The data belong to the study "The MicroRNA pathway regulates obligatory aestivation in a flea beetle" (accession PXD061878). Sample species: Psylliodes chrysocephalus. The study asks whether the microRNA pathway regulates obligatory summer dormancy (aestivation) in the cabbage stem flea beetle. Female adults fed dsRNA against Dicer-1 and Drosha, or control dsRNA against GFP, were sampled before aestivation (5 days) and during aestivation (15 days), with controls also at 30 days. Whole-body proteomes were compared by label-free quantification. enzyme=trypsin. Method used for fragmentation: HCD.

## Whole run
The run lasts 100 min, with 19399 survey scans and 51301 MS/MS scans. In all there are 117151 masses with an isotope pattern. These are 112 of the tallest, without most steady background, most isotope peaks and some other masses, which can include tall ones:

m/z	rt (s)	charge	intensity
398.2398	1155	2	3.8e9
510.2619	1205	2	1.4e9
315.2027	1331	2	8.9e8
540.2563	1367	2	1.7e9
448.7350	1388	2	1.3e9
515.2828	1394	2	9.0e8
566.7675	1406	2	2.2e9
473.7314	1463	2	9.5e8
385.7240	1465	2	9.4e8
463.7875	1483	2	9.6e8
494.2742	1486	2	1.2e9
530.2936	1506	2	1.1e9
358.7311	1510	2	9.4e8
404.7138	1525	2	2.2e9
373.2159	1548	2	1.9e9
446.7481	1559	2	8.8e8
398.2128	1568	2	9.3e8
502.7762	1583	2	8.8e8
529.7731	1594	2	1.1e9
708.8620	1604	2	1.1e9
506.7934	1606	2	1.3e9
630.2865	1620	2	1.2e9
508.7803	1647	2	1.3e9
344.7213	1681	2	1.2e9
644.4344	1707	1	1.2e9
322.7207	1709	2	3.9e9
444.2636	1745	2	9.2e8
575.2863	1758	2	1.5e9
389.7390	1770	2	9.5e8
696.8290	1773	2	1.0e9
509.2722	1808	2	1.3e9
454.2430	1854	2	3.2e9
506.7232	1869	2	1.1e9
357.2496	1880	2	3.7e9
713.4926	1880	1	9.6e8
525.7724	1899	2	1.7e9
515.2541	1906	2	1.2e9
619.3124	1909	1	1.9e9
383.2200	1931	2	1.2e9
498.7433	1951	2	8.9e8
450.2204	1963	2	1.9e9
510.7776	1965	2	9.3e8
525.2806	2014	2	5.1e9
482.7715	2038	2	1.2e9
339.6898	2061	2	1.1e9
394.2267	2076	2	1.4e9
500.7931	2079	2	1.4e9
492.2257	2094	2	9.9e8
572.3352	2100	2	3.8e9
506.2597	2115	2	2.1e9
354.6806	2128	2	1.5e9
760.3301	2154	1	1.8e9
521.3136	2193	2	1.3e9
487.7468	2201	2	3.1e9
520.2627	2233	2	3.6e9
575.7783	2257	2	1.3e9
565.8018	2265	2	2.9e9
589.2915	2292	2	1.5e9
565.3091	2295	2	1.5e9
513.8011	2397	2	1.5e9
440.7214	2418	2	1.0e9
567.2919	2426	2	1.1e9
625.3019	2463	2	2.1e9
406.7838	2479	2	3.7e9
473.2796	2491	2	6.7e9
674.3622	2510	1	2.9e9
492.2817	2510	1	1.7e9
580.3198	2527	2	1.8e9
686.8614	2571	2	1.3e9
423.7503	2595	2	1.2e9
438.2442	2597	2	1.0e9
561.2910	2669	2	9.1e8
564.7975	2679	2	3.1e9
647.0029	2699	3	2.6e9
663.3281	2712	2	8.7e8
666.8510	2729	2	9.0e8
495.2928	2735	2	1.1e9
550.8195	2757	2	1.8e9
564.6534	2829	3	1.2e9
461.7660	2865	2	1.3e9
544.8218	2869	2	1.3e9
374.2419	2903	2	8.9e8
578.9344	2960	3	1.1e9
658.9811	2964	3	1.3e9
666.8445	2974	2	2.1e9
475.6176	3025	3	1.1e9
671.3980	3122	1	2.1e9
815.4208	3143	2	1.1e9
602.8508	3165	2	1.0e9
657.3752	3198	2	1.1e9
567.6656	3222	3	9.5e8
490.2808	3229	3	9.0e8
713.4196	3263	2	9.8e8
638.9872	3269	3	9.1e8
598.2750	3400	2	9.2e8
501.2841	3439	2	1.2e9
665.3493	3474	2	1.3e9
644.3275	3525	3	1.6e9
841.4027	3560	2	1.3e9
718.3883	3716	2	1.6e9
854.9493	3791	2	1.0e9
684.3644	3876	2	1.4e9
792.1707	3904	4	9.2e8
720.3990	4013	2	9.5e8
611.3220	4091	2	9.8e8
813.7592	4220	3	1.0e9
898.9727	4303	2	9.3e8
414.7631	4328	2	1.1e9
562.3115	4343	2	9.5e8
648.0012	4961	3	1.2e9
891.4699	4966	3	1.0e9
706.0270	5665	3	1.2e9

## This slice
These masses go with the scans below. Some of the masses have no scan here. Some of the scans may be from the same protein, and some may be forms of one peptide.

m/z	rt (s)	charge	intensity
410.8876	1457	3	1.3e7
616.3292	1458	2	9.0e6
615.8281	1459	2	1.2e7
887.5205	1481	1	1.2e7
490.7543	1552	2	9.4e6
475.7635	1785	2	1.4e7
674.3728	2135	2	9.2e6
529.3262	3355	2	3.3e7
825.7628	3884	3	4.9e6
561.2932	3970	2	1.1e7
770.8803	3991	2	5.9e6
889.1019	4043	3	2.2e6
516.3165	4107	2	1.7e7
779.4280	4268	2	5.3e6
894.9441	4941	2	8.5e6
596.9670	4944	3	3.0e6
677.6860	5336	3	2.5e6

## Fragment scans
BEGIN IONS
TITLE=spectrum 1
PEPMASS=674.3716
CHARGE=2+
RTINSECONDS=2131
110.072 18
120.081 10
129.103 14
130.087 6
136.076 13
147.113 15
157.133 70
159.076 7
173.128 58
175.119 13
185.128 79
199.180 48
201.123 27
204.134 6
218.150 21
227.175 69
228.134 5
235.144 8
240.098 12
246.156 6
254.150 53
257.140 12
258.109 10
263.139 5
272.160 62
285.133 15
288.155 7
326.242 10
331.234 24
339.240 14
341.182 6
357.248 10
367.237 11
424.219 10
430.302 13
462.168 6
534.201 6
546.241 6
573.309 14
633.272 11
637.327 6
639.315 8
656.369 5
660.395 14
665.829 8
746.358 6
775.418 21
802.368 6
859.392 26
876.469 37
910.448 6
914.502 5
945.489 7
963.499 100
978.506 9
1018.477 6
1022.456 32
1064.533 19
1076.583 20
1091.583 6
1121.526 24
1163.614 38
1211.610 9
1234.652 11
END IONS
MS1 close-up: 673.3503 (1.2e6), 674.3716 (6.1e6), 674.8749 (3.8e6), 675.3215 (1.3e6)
Sequence: LASLSTDTEVIAK
Probability: 99%
Peak annotations: 129.10 -> y1-H2O, 130.09 -> y1-NH3, 147.11 -> y1, 157.13 -> a2, 159.08 -> internal AS, 185.13 -> b2, 201.12 -> y2-NH3, 218.15 -> y2, 254.15 -> b3-H2O, 272.16 -> b3, 288.16 -> internal SLS, 331.23 -> y3, 367.24 -> b4-H2O, 430.30 -> y4, 573.31 -> y11-H2O^2, 660.40 -> y6, 775.42 -> y7, 876.47 -> y8, 945.49 -> y9-H2O, 963.50 -> y9, 1076.58 -> y10, 1163.61 -> y11, 1234.65 -> y12

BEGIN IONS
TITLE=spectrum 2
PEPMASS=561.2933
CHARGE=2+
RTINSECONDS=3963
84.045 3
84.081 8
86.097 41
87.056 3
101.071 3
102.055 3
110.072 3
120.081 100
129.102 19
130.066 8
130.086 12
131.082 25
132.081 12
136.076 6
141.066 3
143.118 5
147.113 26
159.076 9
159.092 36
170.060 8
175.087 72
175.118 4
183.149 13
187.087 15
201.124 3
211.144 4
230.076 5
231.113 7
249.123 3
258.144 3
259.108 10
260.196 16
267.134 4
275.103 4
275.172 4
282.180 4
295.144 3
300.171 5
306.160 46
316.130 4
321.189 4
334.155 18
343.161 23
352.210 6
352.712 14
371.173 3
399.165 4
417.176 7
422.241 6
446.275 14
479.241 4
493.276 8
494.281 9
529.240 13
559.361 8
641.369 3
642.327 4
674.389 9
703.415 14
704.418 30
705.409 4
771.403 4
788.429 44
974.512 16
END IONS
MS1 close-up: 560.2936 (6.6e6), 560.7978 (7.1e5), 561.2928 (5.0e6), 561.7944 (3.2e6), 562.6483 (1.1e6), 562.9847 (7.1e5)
Sequence: FWNDLWLK
Probability: 99%
Peak annotations: 84.08 -> Imm-K-NH3, 86.10 -> Imm-L/I, 87.06 -> Imm-N, 120.08 -> Imm-F, 129.10 -> y1-H2O, 130.09 -> y1-NH3, 147.11 -> y1, 159.09 -> Imm-W, 230.08 -> internal ND, 260.20 -> y2, 300.17 -> internal LW, 306.16 -> a2, 334.16 -> b2, 343.16 -> internal NDL, 446.28 -> y3, 479.24 -> y7-NH3^2, 529.24 -> internal WNDL, 559.36 -> y4, 674.39 -> y5, 771.40 -> y6-NH3, 788.43 -> y6, 974.51 -> y7

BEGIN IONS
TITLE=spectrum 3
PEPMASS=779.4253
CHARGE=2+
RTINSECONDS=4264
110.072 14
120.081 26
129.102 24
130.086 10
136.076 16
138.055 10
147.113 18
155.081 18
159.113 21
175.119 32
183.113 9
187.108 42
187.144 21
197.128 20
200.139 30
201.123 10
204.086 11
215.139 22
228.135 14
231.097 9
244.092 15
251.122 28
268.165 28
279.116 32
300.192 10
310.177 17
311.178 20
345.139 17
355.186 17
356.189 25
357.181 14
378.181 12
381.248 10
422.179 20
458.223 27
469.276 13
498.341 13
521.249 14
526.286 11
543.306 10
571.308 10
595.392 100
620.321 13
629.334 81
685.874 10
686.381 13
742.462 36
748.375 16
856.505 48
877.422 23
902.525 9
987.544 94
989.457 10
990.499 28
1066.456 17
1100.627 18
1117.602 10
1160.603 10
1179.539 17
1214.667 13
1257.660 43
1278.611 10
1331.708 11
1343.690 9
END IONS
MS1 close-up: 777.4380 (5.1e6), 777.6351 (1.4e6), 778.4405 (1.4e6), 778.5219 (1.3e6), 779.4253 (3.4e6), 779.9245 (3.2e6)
Sequence: LTENIMNFPPLIR
Probability: 99%
Peak annotations: 120.08 -> Imm-F, 175.12 -> y1, 187.14 -> a2, 197.13 -> b2-H2O, 215.14 -> b2, 345.14 -> internal TEN, 458.22 -> b4, 498.34 -> y4, 571.31 -> b5, 595.39 -> y5, 742.46 -> y6, 856.51 -> y7, 987.54 -> y8, 1100.63 -> y9, 1214.67 -> y10

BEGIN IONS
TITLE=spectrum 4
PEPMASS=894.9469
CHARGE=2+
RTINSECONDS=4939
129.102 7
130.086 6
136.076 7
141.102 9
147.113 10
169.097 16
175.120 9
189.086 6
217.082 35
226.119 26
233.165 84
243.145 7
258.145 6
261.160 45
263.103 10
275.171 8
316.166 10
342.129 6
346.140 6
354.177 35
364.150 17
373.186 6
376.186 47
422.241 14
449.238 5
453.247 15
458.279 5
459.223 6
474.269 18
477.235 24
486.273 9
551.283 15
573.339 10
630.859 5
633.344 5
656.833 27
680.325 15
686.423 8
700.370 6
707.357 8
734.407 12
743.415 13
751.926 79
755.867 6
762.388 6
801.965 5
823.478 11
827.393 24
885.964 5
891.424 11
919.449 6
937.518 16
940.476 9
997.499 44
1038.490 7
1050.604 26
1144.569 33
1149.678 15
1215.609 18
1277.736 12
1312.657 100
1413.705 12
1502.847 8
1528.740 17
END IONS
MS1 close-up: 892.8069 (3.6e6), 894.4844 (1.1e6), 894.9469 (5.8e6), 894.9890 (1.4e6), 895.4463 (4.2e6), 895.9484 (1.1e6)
Sequence: LFDTPAFGLFEEFQK
Probability: 99%
Peak annotations: 129.10 -> y1-H2O, 130.09 -> y1-NH3, 141.10 -> internal PA-CO, 147.11 -> y1, 169.10 -> internal PA, 189.09 -> internal DT-CO, 217.08 -> internal DT, 233.17 -> a2, 258.15 -> y2-NH3, 261.16 -> b2, 263.10 -> internal FD, 275.17 -> y2, 316.17 -> internal PAF, 346.14 -> internal FDT-H2O, 364.15 -> internal FDT, 373.19 -> internal PAFG, 376.19 -> b3, 422.24 -> y3, 449.24 -> a4, 459.22 -> b4-H2O, 477.24 -> b4, 486.27 -> internal PAFGL, 551.28 -> y4, 633.34 -> internal PAFGLF, 656.83 -> y11^2, 680.33 -> y5, 707.36 -> y12^2, 755.87 -> y13-H2O^2, 827.39 -> y6, 940.48 -> y7, 997.50 -> y8, 1144.57 -> y9, 1215.61 -> y10, 1312.66 -> y11, 1413.71 -> y12, 1528.74 -> y13

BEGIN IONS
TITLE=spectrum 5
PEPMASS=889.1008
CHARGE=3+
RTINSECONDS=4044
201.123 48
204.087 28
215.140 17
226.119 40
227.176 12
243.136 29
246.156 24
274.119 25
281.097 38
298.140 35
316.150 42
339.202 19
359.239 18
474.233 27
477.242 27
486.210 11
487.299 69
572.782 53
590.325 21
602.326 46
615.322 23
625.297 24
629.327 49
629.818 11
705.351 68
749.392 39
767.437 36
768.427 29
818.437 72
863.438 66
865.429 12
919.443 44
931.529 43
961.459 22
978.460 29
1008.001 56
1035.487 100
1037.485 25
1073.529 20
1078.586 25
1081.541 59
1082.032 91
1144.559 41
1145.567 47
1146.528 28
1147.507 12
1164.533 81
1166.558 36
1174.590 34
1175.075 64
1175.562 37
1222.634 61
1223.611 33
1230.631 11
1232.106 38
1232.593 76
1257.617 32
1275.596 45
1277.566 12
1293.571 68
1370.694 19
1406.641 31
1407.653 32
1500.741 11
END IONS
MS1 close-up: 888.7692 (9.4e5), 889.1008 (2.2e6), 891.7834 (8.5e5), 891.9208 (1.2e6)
Sequence: LSDWFNRPQILEEGDNFDQLAR isolated at M+2
Probability: 99%
Peak annotations: 201.12 -> b2, 215.14 -> internal LE-CO, 226.12 -> internal PQ, 227.18 -> internal IL, 243.14 -> internal LE, 246.16 -> y2, 298.14 -> b3-H2O, 316.15 -> b3, 339.20 -> internal PQI, 359.24 -> y3, 487.30 -> y4, 572.78 -> b9^2, 602.33 -> y5, 629.33 -> b10^2, 749.39 -> y6, 863.44 -> y7, 919.44 -> b7, 978.46 -> y8, 1008.00 -> y17^2, 1035.49 -> y9, 1081.54 -> y18^2, 1144.56 -> b9, 1145.57 -> b9 iso1, 1146.53 -> y10-H2O, 1147.51 -> y10-NH3, 1164.53 -> y10, 1174.59 -> y19^2, 1232.11 -> y20^2, 1257.62 -> b10, 1275.60 -> y21^2, 1293.57 -> y11, 1406.64 -> y12, 1407.65 -> y12 iso1

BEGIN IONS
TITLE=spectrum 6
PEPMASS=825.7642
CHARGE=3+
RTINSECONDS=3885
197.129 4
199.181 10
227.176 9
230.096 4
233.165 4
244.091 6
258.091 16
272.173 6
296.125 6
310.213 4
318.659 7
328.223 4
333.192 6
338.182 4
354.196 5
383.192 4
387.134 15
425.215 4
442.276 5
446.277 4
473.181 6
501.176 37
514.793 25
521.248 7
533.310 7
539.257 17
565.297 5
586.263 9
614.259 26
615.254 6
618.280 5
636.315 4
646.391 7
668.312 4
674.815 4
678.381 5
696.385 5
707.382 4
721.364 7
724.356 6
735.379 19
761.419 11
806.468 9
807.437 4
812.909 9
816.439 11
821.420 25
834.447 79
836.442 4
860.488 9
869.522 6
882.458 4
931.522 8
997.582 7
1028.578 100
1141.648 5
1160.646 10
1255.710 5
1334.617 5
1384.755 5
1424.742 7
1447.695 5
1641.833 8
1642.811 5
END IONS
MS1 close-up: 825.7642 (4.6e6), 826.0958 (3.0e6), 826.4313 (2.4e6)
Sequence: ISHSNPVVPC(cam)ENLPAVDLSLWK
Probability: 99%
Peak annotations: 197.13 -> internal PV, 230.10 -> internal PC(cam)-CO, 244.09 -> internal EN, 258.09 -> internal PC(cam), 318.66 -> b6^2, 333.19 -> y2, 338.18 -> b3, 383.19 -> internal PAVD, 387.13 -> internal PC(cam)E, 425.22 -> b4, 446.28 -> y3, 501.18 -> internal PC(cam)EN, 514.79 -> y9^2, 521.25 -> b5-H2O, 533.31 -> y4, 539.26 -> b5, 614.26 -> internal PC(cam)ENL, 636.32 -> b6, 646.39 -> y5, 707.38 -> a7, 724.36 -> b13^2, 735.38 -> b7, 761.42 -> y6, 812.91 -> y14-NH3^2, 816.44 -> b8-H2O, 821.42 -> y14^2, 834.45 -> b8, 860.49 -> y7, 931.52 -> y8, 1028.58 -> y9, 1255.71 -> y11, 1334.62 -> b12, 1384.76 -> y12, 1447.70 -> b13, 1641.83 -> y14

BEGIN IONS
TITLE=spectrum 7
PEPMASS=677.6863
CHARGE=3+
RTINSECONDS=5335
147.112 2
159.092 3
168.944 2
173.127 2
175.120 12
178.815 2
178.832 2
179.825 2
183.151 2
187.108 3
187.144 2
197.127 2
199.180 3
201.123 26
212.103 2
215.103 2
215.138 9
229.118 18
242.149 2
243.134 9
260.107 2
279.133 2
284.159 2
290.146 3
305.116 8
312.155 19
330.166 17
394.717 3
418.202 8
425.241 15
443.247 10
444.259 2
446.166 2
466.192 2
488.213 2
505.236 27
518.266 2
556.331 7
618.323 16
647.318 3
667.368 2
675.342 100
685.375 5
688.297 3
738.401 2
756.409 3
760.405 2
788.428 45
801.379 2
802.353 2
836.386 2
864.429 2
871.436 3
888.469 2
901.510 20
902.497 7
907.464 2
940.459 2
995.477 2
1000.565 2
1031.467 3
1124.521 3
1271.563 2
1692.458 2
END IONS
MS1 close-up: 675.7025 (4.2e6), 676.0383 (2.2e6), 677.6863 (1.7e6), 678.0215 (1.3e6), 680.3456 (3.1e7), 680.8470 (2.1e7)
Sequence: DLTLLEADC(cam)VLLGLSQDR
Probability: 99%
Peak annotations: 175.12 -> y1, 187.14 -> internal LT-CO, 197.13 -> internal LT-H2O, 201.12 -> a2, 215.14 -> internal LT, 229.12 -> b2, 243.13 -> internal LE, 260.11 -> internal C(cam)V, 290.15 -> y2, 312.16 -> b3-H2O, 330.17 -> b3, 394.72 -> y7^2, 418.20 -> y3, 425.24 -> b4-H2O, 443.25 -> b4, 446.17 -> internal ADC(cam)V, 488.21 -> y4-NH3, 505.24 -> y4, 556.33 -> b5, 618.32 -> y5, 667.37 -> b6-H2O, 675.34 -> y6, 685.38 -> b6, 738.40 -> b7-H2O, 756.41 -> b7, 788.43 -> y7, 871.44 -> b8, 901.51 -> y8, 1000.57 -> y9, 1031.47 -> b9

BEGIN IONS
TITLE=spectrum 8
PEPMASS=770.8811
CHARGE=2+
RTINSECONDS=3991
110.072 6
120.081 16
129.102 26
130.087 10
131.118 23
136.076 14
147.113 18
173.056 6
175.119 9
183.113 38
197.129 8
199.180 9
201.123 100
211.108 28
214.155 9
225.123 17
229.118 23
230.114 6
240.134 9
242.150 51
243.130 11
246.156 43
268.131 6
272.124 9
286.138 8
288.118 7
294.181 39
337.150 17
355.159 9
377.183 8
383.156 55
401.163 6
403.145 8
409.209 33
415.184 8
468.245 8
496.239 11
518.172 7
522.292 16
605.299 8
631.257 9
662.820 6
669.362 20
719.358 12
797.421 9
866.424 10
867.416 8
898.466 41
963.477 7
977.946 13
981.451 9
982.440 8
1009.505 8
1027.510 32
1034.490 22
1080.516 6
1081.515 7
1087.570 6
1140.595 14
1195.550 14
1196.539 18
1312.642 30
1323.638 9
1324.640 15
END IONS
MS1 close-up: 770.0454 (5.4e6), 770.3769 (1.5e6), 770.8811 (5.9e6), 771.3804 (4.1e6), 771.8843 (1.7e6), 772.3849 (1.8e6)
Sequence: EVGDLETQFIDFK
Probability: 99%
Peak annotations: 120.08 -> Imm-F, 129.10 -> y1-H2O, 130.09 -> y1-NH3, 147.11 -> y1, 173.06 -> internal GD, 201.12 -> a2, 211.11 -> b2-H2O, 229.12 -> b2, 230.11 -> internal TQ, 268.13 -> b3-H2O, 272.12 -> internal VGD, 286.14 -> b3, 294.18 -> y2, 377.18 -> internal TQF, 383.16 -> b4-H2O, 401.16 -> b4, 409.21 -> y3, 415.18 -> internal GDLE, 496.24 -> b5-H2O, 522.29 -> y4, 669.36 -> y5, 797.42 -> y6, 898.47 -> y7, 1009.51 -> y8-H2O, 1027.51 -> y8, 1140.60 -> y9, 1312.64 -> y11

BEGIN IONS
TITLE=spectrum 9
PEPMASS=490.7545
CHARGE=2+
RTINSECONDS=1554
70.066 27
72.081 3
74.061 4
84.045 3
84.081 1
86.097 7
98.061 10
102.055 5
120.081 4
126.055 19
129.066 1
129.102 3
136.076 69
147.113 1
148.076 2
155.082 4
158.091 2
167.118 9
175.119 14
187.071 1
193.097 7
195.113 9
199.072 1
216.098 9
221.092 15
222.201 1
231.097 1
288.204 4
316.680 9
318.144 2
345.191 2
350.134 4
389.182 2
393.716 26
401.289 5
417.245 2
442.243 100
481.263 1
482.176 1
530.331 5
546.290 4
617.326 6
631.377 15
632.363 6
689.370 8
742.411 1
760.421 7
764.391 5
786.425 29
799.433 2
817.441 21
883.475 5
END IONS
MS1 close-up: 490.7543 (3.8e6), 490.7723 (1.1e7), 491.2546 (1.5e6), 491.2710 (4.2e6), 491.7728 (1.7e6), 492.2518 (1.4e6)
Sequence: YGETELIR
Probability: 99%
Peak annotations: 74.06 -> Imm-T, 84.05 -> Imm-E-H2O, 86.10 -> Imm-L/I, 102.06 -> Imm-E, 136.08 -> Imm-Y, 158.09 -> y1-NH3, 175.12 -> y1, 193.10 -> a2, 221.09 -> b2, 288.20 -> y2, 350.13 -> b3, 401.29 -> y3, 530.33 -> y4, 631.38 -> y5, 742.41 -> y6-H2O, 760.42 -> y6, 799.43 -> y7-H2O, 817.44 -> y7

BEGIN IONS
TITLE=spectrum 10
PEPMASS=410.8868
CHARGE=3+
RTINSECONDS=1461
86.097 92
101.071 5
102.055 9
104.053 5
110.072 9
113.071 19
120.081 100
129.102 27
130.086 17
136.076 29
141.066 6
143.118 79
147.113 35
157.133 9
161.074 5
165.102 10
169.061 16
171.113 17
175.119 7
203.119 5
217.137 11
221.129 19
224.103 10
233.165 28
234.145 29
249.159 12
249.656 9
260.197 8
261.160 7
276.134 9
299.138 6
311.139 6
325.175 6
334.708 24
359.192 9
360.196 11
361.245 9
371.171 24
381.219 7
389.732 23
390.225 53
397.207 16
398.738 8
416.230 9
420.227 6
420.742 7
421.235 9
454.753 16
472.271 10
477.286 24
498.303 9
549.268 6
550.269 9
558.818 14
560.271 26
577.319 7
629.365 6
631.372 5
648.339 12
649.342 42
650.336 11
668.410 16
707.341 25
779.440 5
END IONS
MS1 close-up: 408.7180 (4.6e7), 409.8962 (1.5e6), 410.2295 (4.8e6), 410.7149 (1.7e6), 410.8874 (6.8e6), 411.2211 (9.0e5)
Sequence: EGTFQGLHTLK
Probability: 99%
Peak annotations: 86.10 -> Imm-L/I, 101.07 -> Imm-Q, 102.06 -> a1, 110.07 -> Imm-H, 120.08 -> Imm-F, 129.10 -> y1-H2O, 130.09 -> y1-NH3, 143.12 -> internal GL-CO, 147.11 -> y1, 169.06 -> b2-H2O, 171.11 -> internal GL, 249.66 -> y4^2, 260.20 -> y2, 276.13 -> internal FQ, 334.71 -> y6^2, 361.25 -> y3, 389.73 -> y7-H2O^2, 390.23 -> y7-NH3^2, 398.74 -> y7^2, 472.27 -> y8^2, 498.30 -> y4, 668.41 -> y6, 779.44 -> y7-NH3

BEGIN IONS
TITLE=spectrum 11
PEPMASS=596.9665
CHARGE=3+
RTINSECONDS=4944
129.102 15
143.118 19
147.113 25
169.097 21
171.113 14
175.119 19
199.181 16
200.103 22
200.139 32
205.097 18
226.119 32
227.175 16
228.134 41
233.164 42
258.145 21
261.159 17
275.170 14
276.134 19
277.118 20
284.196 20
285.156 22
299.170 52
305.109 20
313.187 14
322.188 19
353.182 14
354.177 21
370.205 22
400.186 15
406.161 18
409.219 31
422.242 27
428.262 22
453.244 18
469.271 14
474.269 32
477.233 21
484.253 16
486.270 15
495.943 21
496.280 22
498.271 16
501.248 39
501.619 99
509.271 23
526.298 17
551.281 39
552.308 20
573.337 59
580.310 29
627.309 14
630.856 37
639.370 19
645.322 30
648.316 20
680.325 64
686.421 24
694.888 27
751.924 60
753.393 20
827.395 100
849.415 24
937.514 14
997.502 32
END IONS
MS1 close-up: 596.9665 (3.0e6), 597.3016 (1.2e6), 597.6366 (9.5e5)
The same neutral mass as scan 4, in a different charge state and at about the same time. Shared peaks include scan 4's b4, y1, y2, y3, y4, y5, y6 and y8.
Sequence: LFDTPAFGLFEEFQK
Probability: 99%
Peak annotations: 129.10 -> y1-H2O, 147.11 -> y1, 233.16 -> a2, 258.15 -> y2-NH3, 261.16 -> b2, 275.17 -> y2, 276.13 -> internal AFG, 406.16 -> internal FEE, 422.24 -> y3, 477.23 -> b4, 486.27 -> internal PAFGL, 551.28 -> y4, 627.31 -> b6-H2O, 645.32 -> b6, 648.32 -> y11-NH3^2, 680.33 -> y5, 827.40 -> y6, 849.42 -> b8, 997.50 -> y8

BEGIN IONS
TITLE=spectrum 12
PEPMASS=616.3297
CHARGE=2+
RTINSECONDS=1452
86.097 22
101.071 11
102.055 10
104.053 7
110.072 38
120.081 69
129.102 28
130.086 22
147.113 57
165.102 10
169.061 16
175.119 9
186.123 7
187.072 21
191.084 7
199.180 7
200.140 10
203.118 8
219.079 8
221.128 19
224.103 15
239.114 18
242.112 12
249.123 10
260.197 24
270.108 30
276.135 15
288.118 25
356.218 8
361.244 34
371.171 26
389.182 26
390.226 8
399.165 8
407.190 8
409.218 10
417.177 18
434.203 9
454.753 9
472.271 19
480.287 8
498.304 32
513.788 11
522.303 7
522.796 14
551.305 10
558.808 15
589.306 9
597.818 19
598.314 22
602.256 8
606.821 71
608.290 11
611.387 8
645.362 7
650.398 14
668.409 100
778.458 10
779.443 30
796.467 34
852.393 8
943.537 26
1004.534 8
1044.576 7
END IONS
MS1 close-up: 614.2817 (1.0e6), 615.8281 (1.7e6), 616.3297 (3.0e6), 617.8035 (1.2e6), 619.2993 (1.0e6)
Sequence: EGTFQGLHTLK isolated at M+1
Probability: 99%
Peak annotations: 86.10 -> Imm-L/I, 101.07 -> Imm-Q, 102.06 -> a1, 110.07 -> Imm-H, 120.08 -> Imm-F, 129.10 -> y1-H2O, 130.09 -> y1-NH3, 147.11 -> y1, 169.06 -> b2-H2O, 187.07 -> b2, 221.13 -> internal TF-CO, 239.11 -> internal HT, 249.12 -> internal TF, 260.20 -> y2, 270.11 -> b3-H2O, 276.14 -> internal FQ, 288.12 -> b3, 361.24 -> y3, 390.23 -> y7-NH3^2, 409.22 -> internal GLHT, 417.18 -> b4-H2O, 434.20 -> internal GTFQ, 472.27 -> y8^2, 498.30 -> y4, 513.79 -> y9-H2O^2, 522.80 -> y9^2, 551.31 -> y10^2, 602.26 -> b6-H2O, 606.82 -> precursor-H2O^2, 611.39 -> y5, 650.40 -> y6-H2O, 668.41 -> y6, 778.46 -> y7-H2O, 779.44 -> y7-NH3, 796.47 -> y7, 852.39 -> b8-H2O, 943.54 -> y8, 1044.58 -> y9

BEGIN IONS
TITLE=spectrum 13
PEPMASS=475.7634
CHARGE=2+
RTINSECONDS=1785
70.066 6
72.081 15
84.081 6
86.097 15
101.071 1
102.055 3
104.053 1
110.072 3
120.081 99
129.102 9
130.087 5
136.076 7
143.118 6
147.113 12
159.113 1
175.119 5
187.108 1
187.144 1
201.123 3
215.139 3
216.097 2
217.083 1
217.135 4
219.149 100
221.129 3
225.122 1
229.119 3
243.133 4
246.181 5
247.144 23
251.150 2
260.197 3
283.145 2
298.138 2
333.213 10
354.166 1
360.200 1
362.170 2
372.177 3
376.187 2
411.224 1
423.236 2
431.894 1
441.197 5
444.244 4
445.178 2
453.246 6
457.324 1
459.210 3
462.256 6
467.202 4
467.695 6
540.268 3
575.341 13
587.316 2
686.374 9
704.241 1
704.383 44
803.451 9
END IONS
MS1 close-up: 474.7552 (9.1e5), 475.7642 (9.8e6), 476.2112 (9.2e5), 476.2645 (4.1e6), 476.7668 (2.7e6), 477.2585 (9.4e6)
Sequence: FVELESVK
Probability: 99%
Peak annotations: 72.08 -> Imm-V, 84.08 -> Imm-K-NH3, 86.10 -> Imm-L/I, 102.06 -> Imm-E, 120.08 -> Imm-F, 129.10 -> y1-H2O, 130.09 -> y1-NH3, 147.11 -> y1, 159.11 -> internal SV-CO, 187.11 -> internal SV, 201.12 -> internal VE-CO, 215.14 -> internal EL-CO, 217.08 -> internal ES, 219.15 -> a2, 225.12 -> internal EL-H2O, 229.12 -> internal VE, 243.13 -> internal EL, 246.18 -> y2, 247.14 -> b2, 333.21 -> y3, 354.17 -> internal ELE-H2O, 372.18 -> internal ELE, 376.19 -> b3, 444.24 -> y4-H2O, 459.21 -> internal ELES, 462.26 -> y4, 575.34 -> y5, 686.37 -> y6-H2O, 704.38 -> y6, 803.45 -> y7

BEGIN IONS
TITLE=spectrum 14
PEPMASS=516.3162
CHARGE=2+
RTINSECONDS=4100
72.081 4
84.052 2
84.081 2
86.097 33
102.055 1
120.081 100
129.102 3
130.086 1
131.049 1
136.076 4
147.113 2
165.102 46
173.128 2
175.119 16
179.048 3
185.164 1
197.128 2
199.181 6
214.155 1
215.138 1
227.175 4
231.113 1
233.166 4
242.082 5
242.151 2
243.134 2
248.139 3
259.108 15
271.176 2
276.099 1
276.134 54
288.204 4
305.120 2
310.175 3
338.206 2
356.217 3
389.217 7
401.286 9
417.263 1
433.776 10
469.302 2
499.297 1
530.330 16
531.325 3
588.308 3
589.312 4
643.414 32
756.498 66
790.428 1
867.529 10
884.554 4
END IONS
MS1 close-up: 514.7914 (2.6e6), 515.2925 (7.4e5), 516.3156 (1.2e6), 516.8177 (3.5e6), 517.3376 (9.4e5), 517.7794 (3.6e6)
Sequence: FQLLELIR
Probability: 99%
Peak annotations: 86.10 -> Imm-L/I, 102.06 -> Imm-E, 120.08 -> Imm-F, 175.12 -> y1, 199.18 -> internal LL-CO, 214.16 -> internal QL-CO, 215.14 -> internal LE-CO, 227.18 -> internal LL, 242.15 -> internal QL, 243.13 -> internal LE, 248.14 -> a2, 259.11 -> b2-NH3, 271.18 -> y2-NH3, 276.13 -> b2, 288.20 -> y2, 338.21 -> internal LLE-H2O, 356.22 -> internal LLE, 389.22 -> b3, 401.29 -> y3, 433.78 -> y7-H2O^2, 469.30 -> internal LLEL, 530.33 -> y4, 643.41 -> y5, 756.50 -> y6, 867.53 -> y7-NH3, 884.55 -> y7

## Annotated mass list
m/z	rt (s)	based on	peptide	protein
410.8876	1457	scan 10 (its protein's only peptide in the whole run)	EGTFQGLHTLK	cox3 (rests on one peptide)
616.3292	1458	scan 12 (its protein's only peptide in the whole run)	EGTFQGLHTLK isolated at M+1	cox3 (rests on one peptide)
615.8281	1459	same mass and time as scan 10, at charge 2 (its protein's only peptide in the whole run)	EGTFQGLHTLK	cox3 (rests on one peptide)
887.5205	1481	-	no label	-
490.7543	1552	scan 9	YGETELIR	La protein (A0A9P0GGI2)
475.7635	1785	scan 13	FVELESVK	La protein (A0A9P0GGI2)
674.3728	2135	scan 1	LASLSTDTEVIAK	La protein (A0A9P0GGI2)
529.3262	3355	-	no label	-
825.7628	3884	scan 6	ISHSNPVVPC(cam)ENLPAVDLSLWK	Peroxidase (A0A9P0CE80)
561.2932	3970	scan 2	FWNDLWLK	Aminopeptidase N (A0A9P0GJL7)
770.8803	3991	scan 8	EVGDLETQFIDFK	La protein (A0A9P0GGI2)
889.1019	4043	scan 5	LSDWFNRPQILEEGDNFDQLAR isolated at M+2	Peroxidase (A0A9P0CE80)
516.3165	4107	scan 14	FQLLELIR	Aminopeptidase N (A0A9P0GJL7)
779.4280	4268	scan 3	LTENIMNFPPLIR	Aminopeptidase N (A0A9P0GJL7)
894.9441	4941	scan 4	LFDTPAFGLFEEFQK	Aminopeptidase N (A0A9P0GJL7)
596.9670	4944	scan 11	LFDTPAFGLFEEFQK	Aminopeptidase N (A0A9P0GJL7)
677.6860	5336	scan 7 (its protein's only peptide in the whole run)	DLTLLEADC(cam)VLLGLSQDR	Mitochondrial ribosomal protein S28 (A0A9P0D3Q5) (rests on one peptide)

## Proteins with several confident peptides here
- Scans 1, 8, 9 and 13: 4 peptides of La protein (PSYICH_LOCUS9032, A0A9P0GGI2). These scans cover residues 50-62, 159-174 and 243-255 of its 344 residues.
- Scans 2, 3, 4, 11 and 14: 4 peptides of Aminopeptidase N (PSYICH_LOCUS12942, A0A9P0GJL7). These scans cover residues 459-466, 701-713, 767-781 and 964-971 of its 1042 residues.
- Scans 5 and 6: 2 peptides of Peroxidase (PSYICH_LOCUS1037, A0A9P0CE80). These scans cover residues 458-479 and 651-672 of its 700 residues.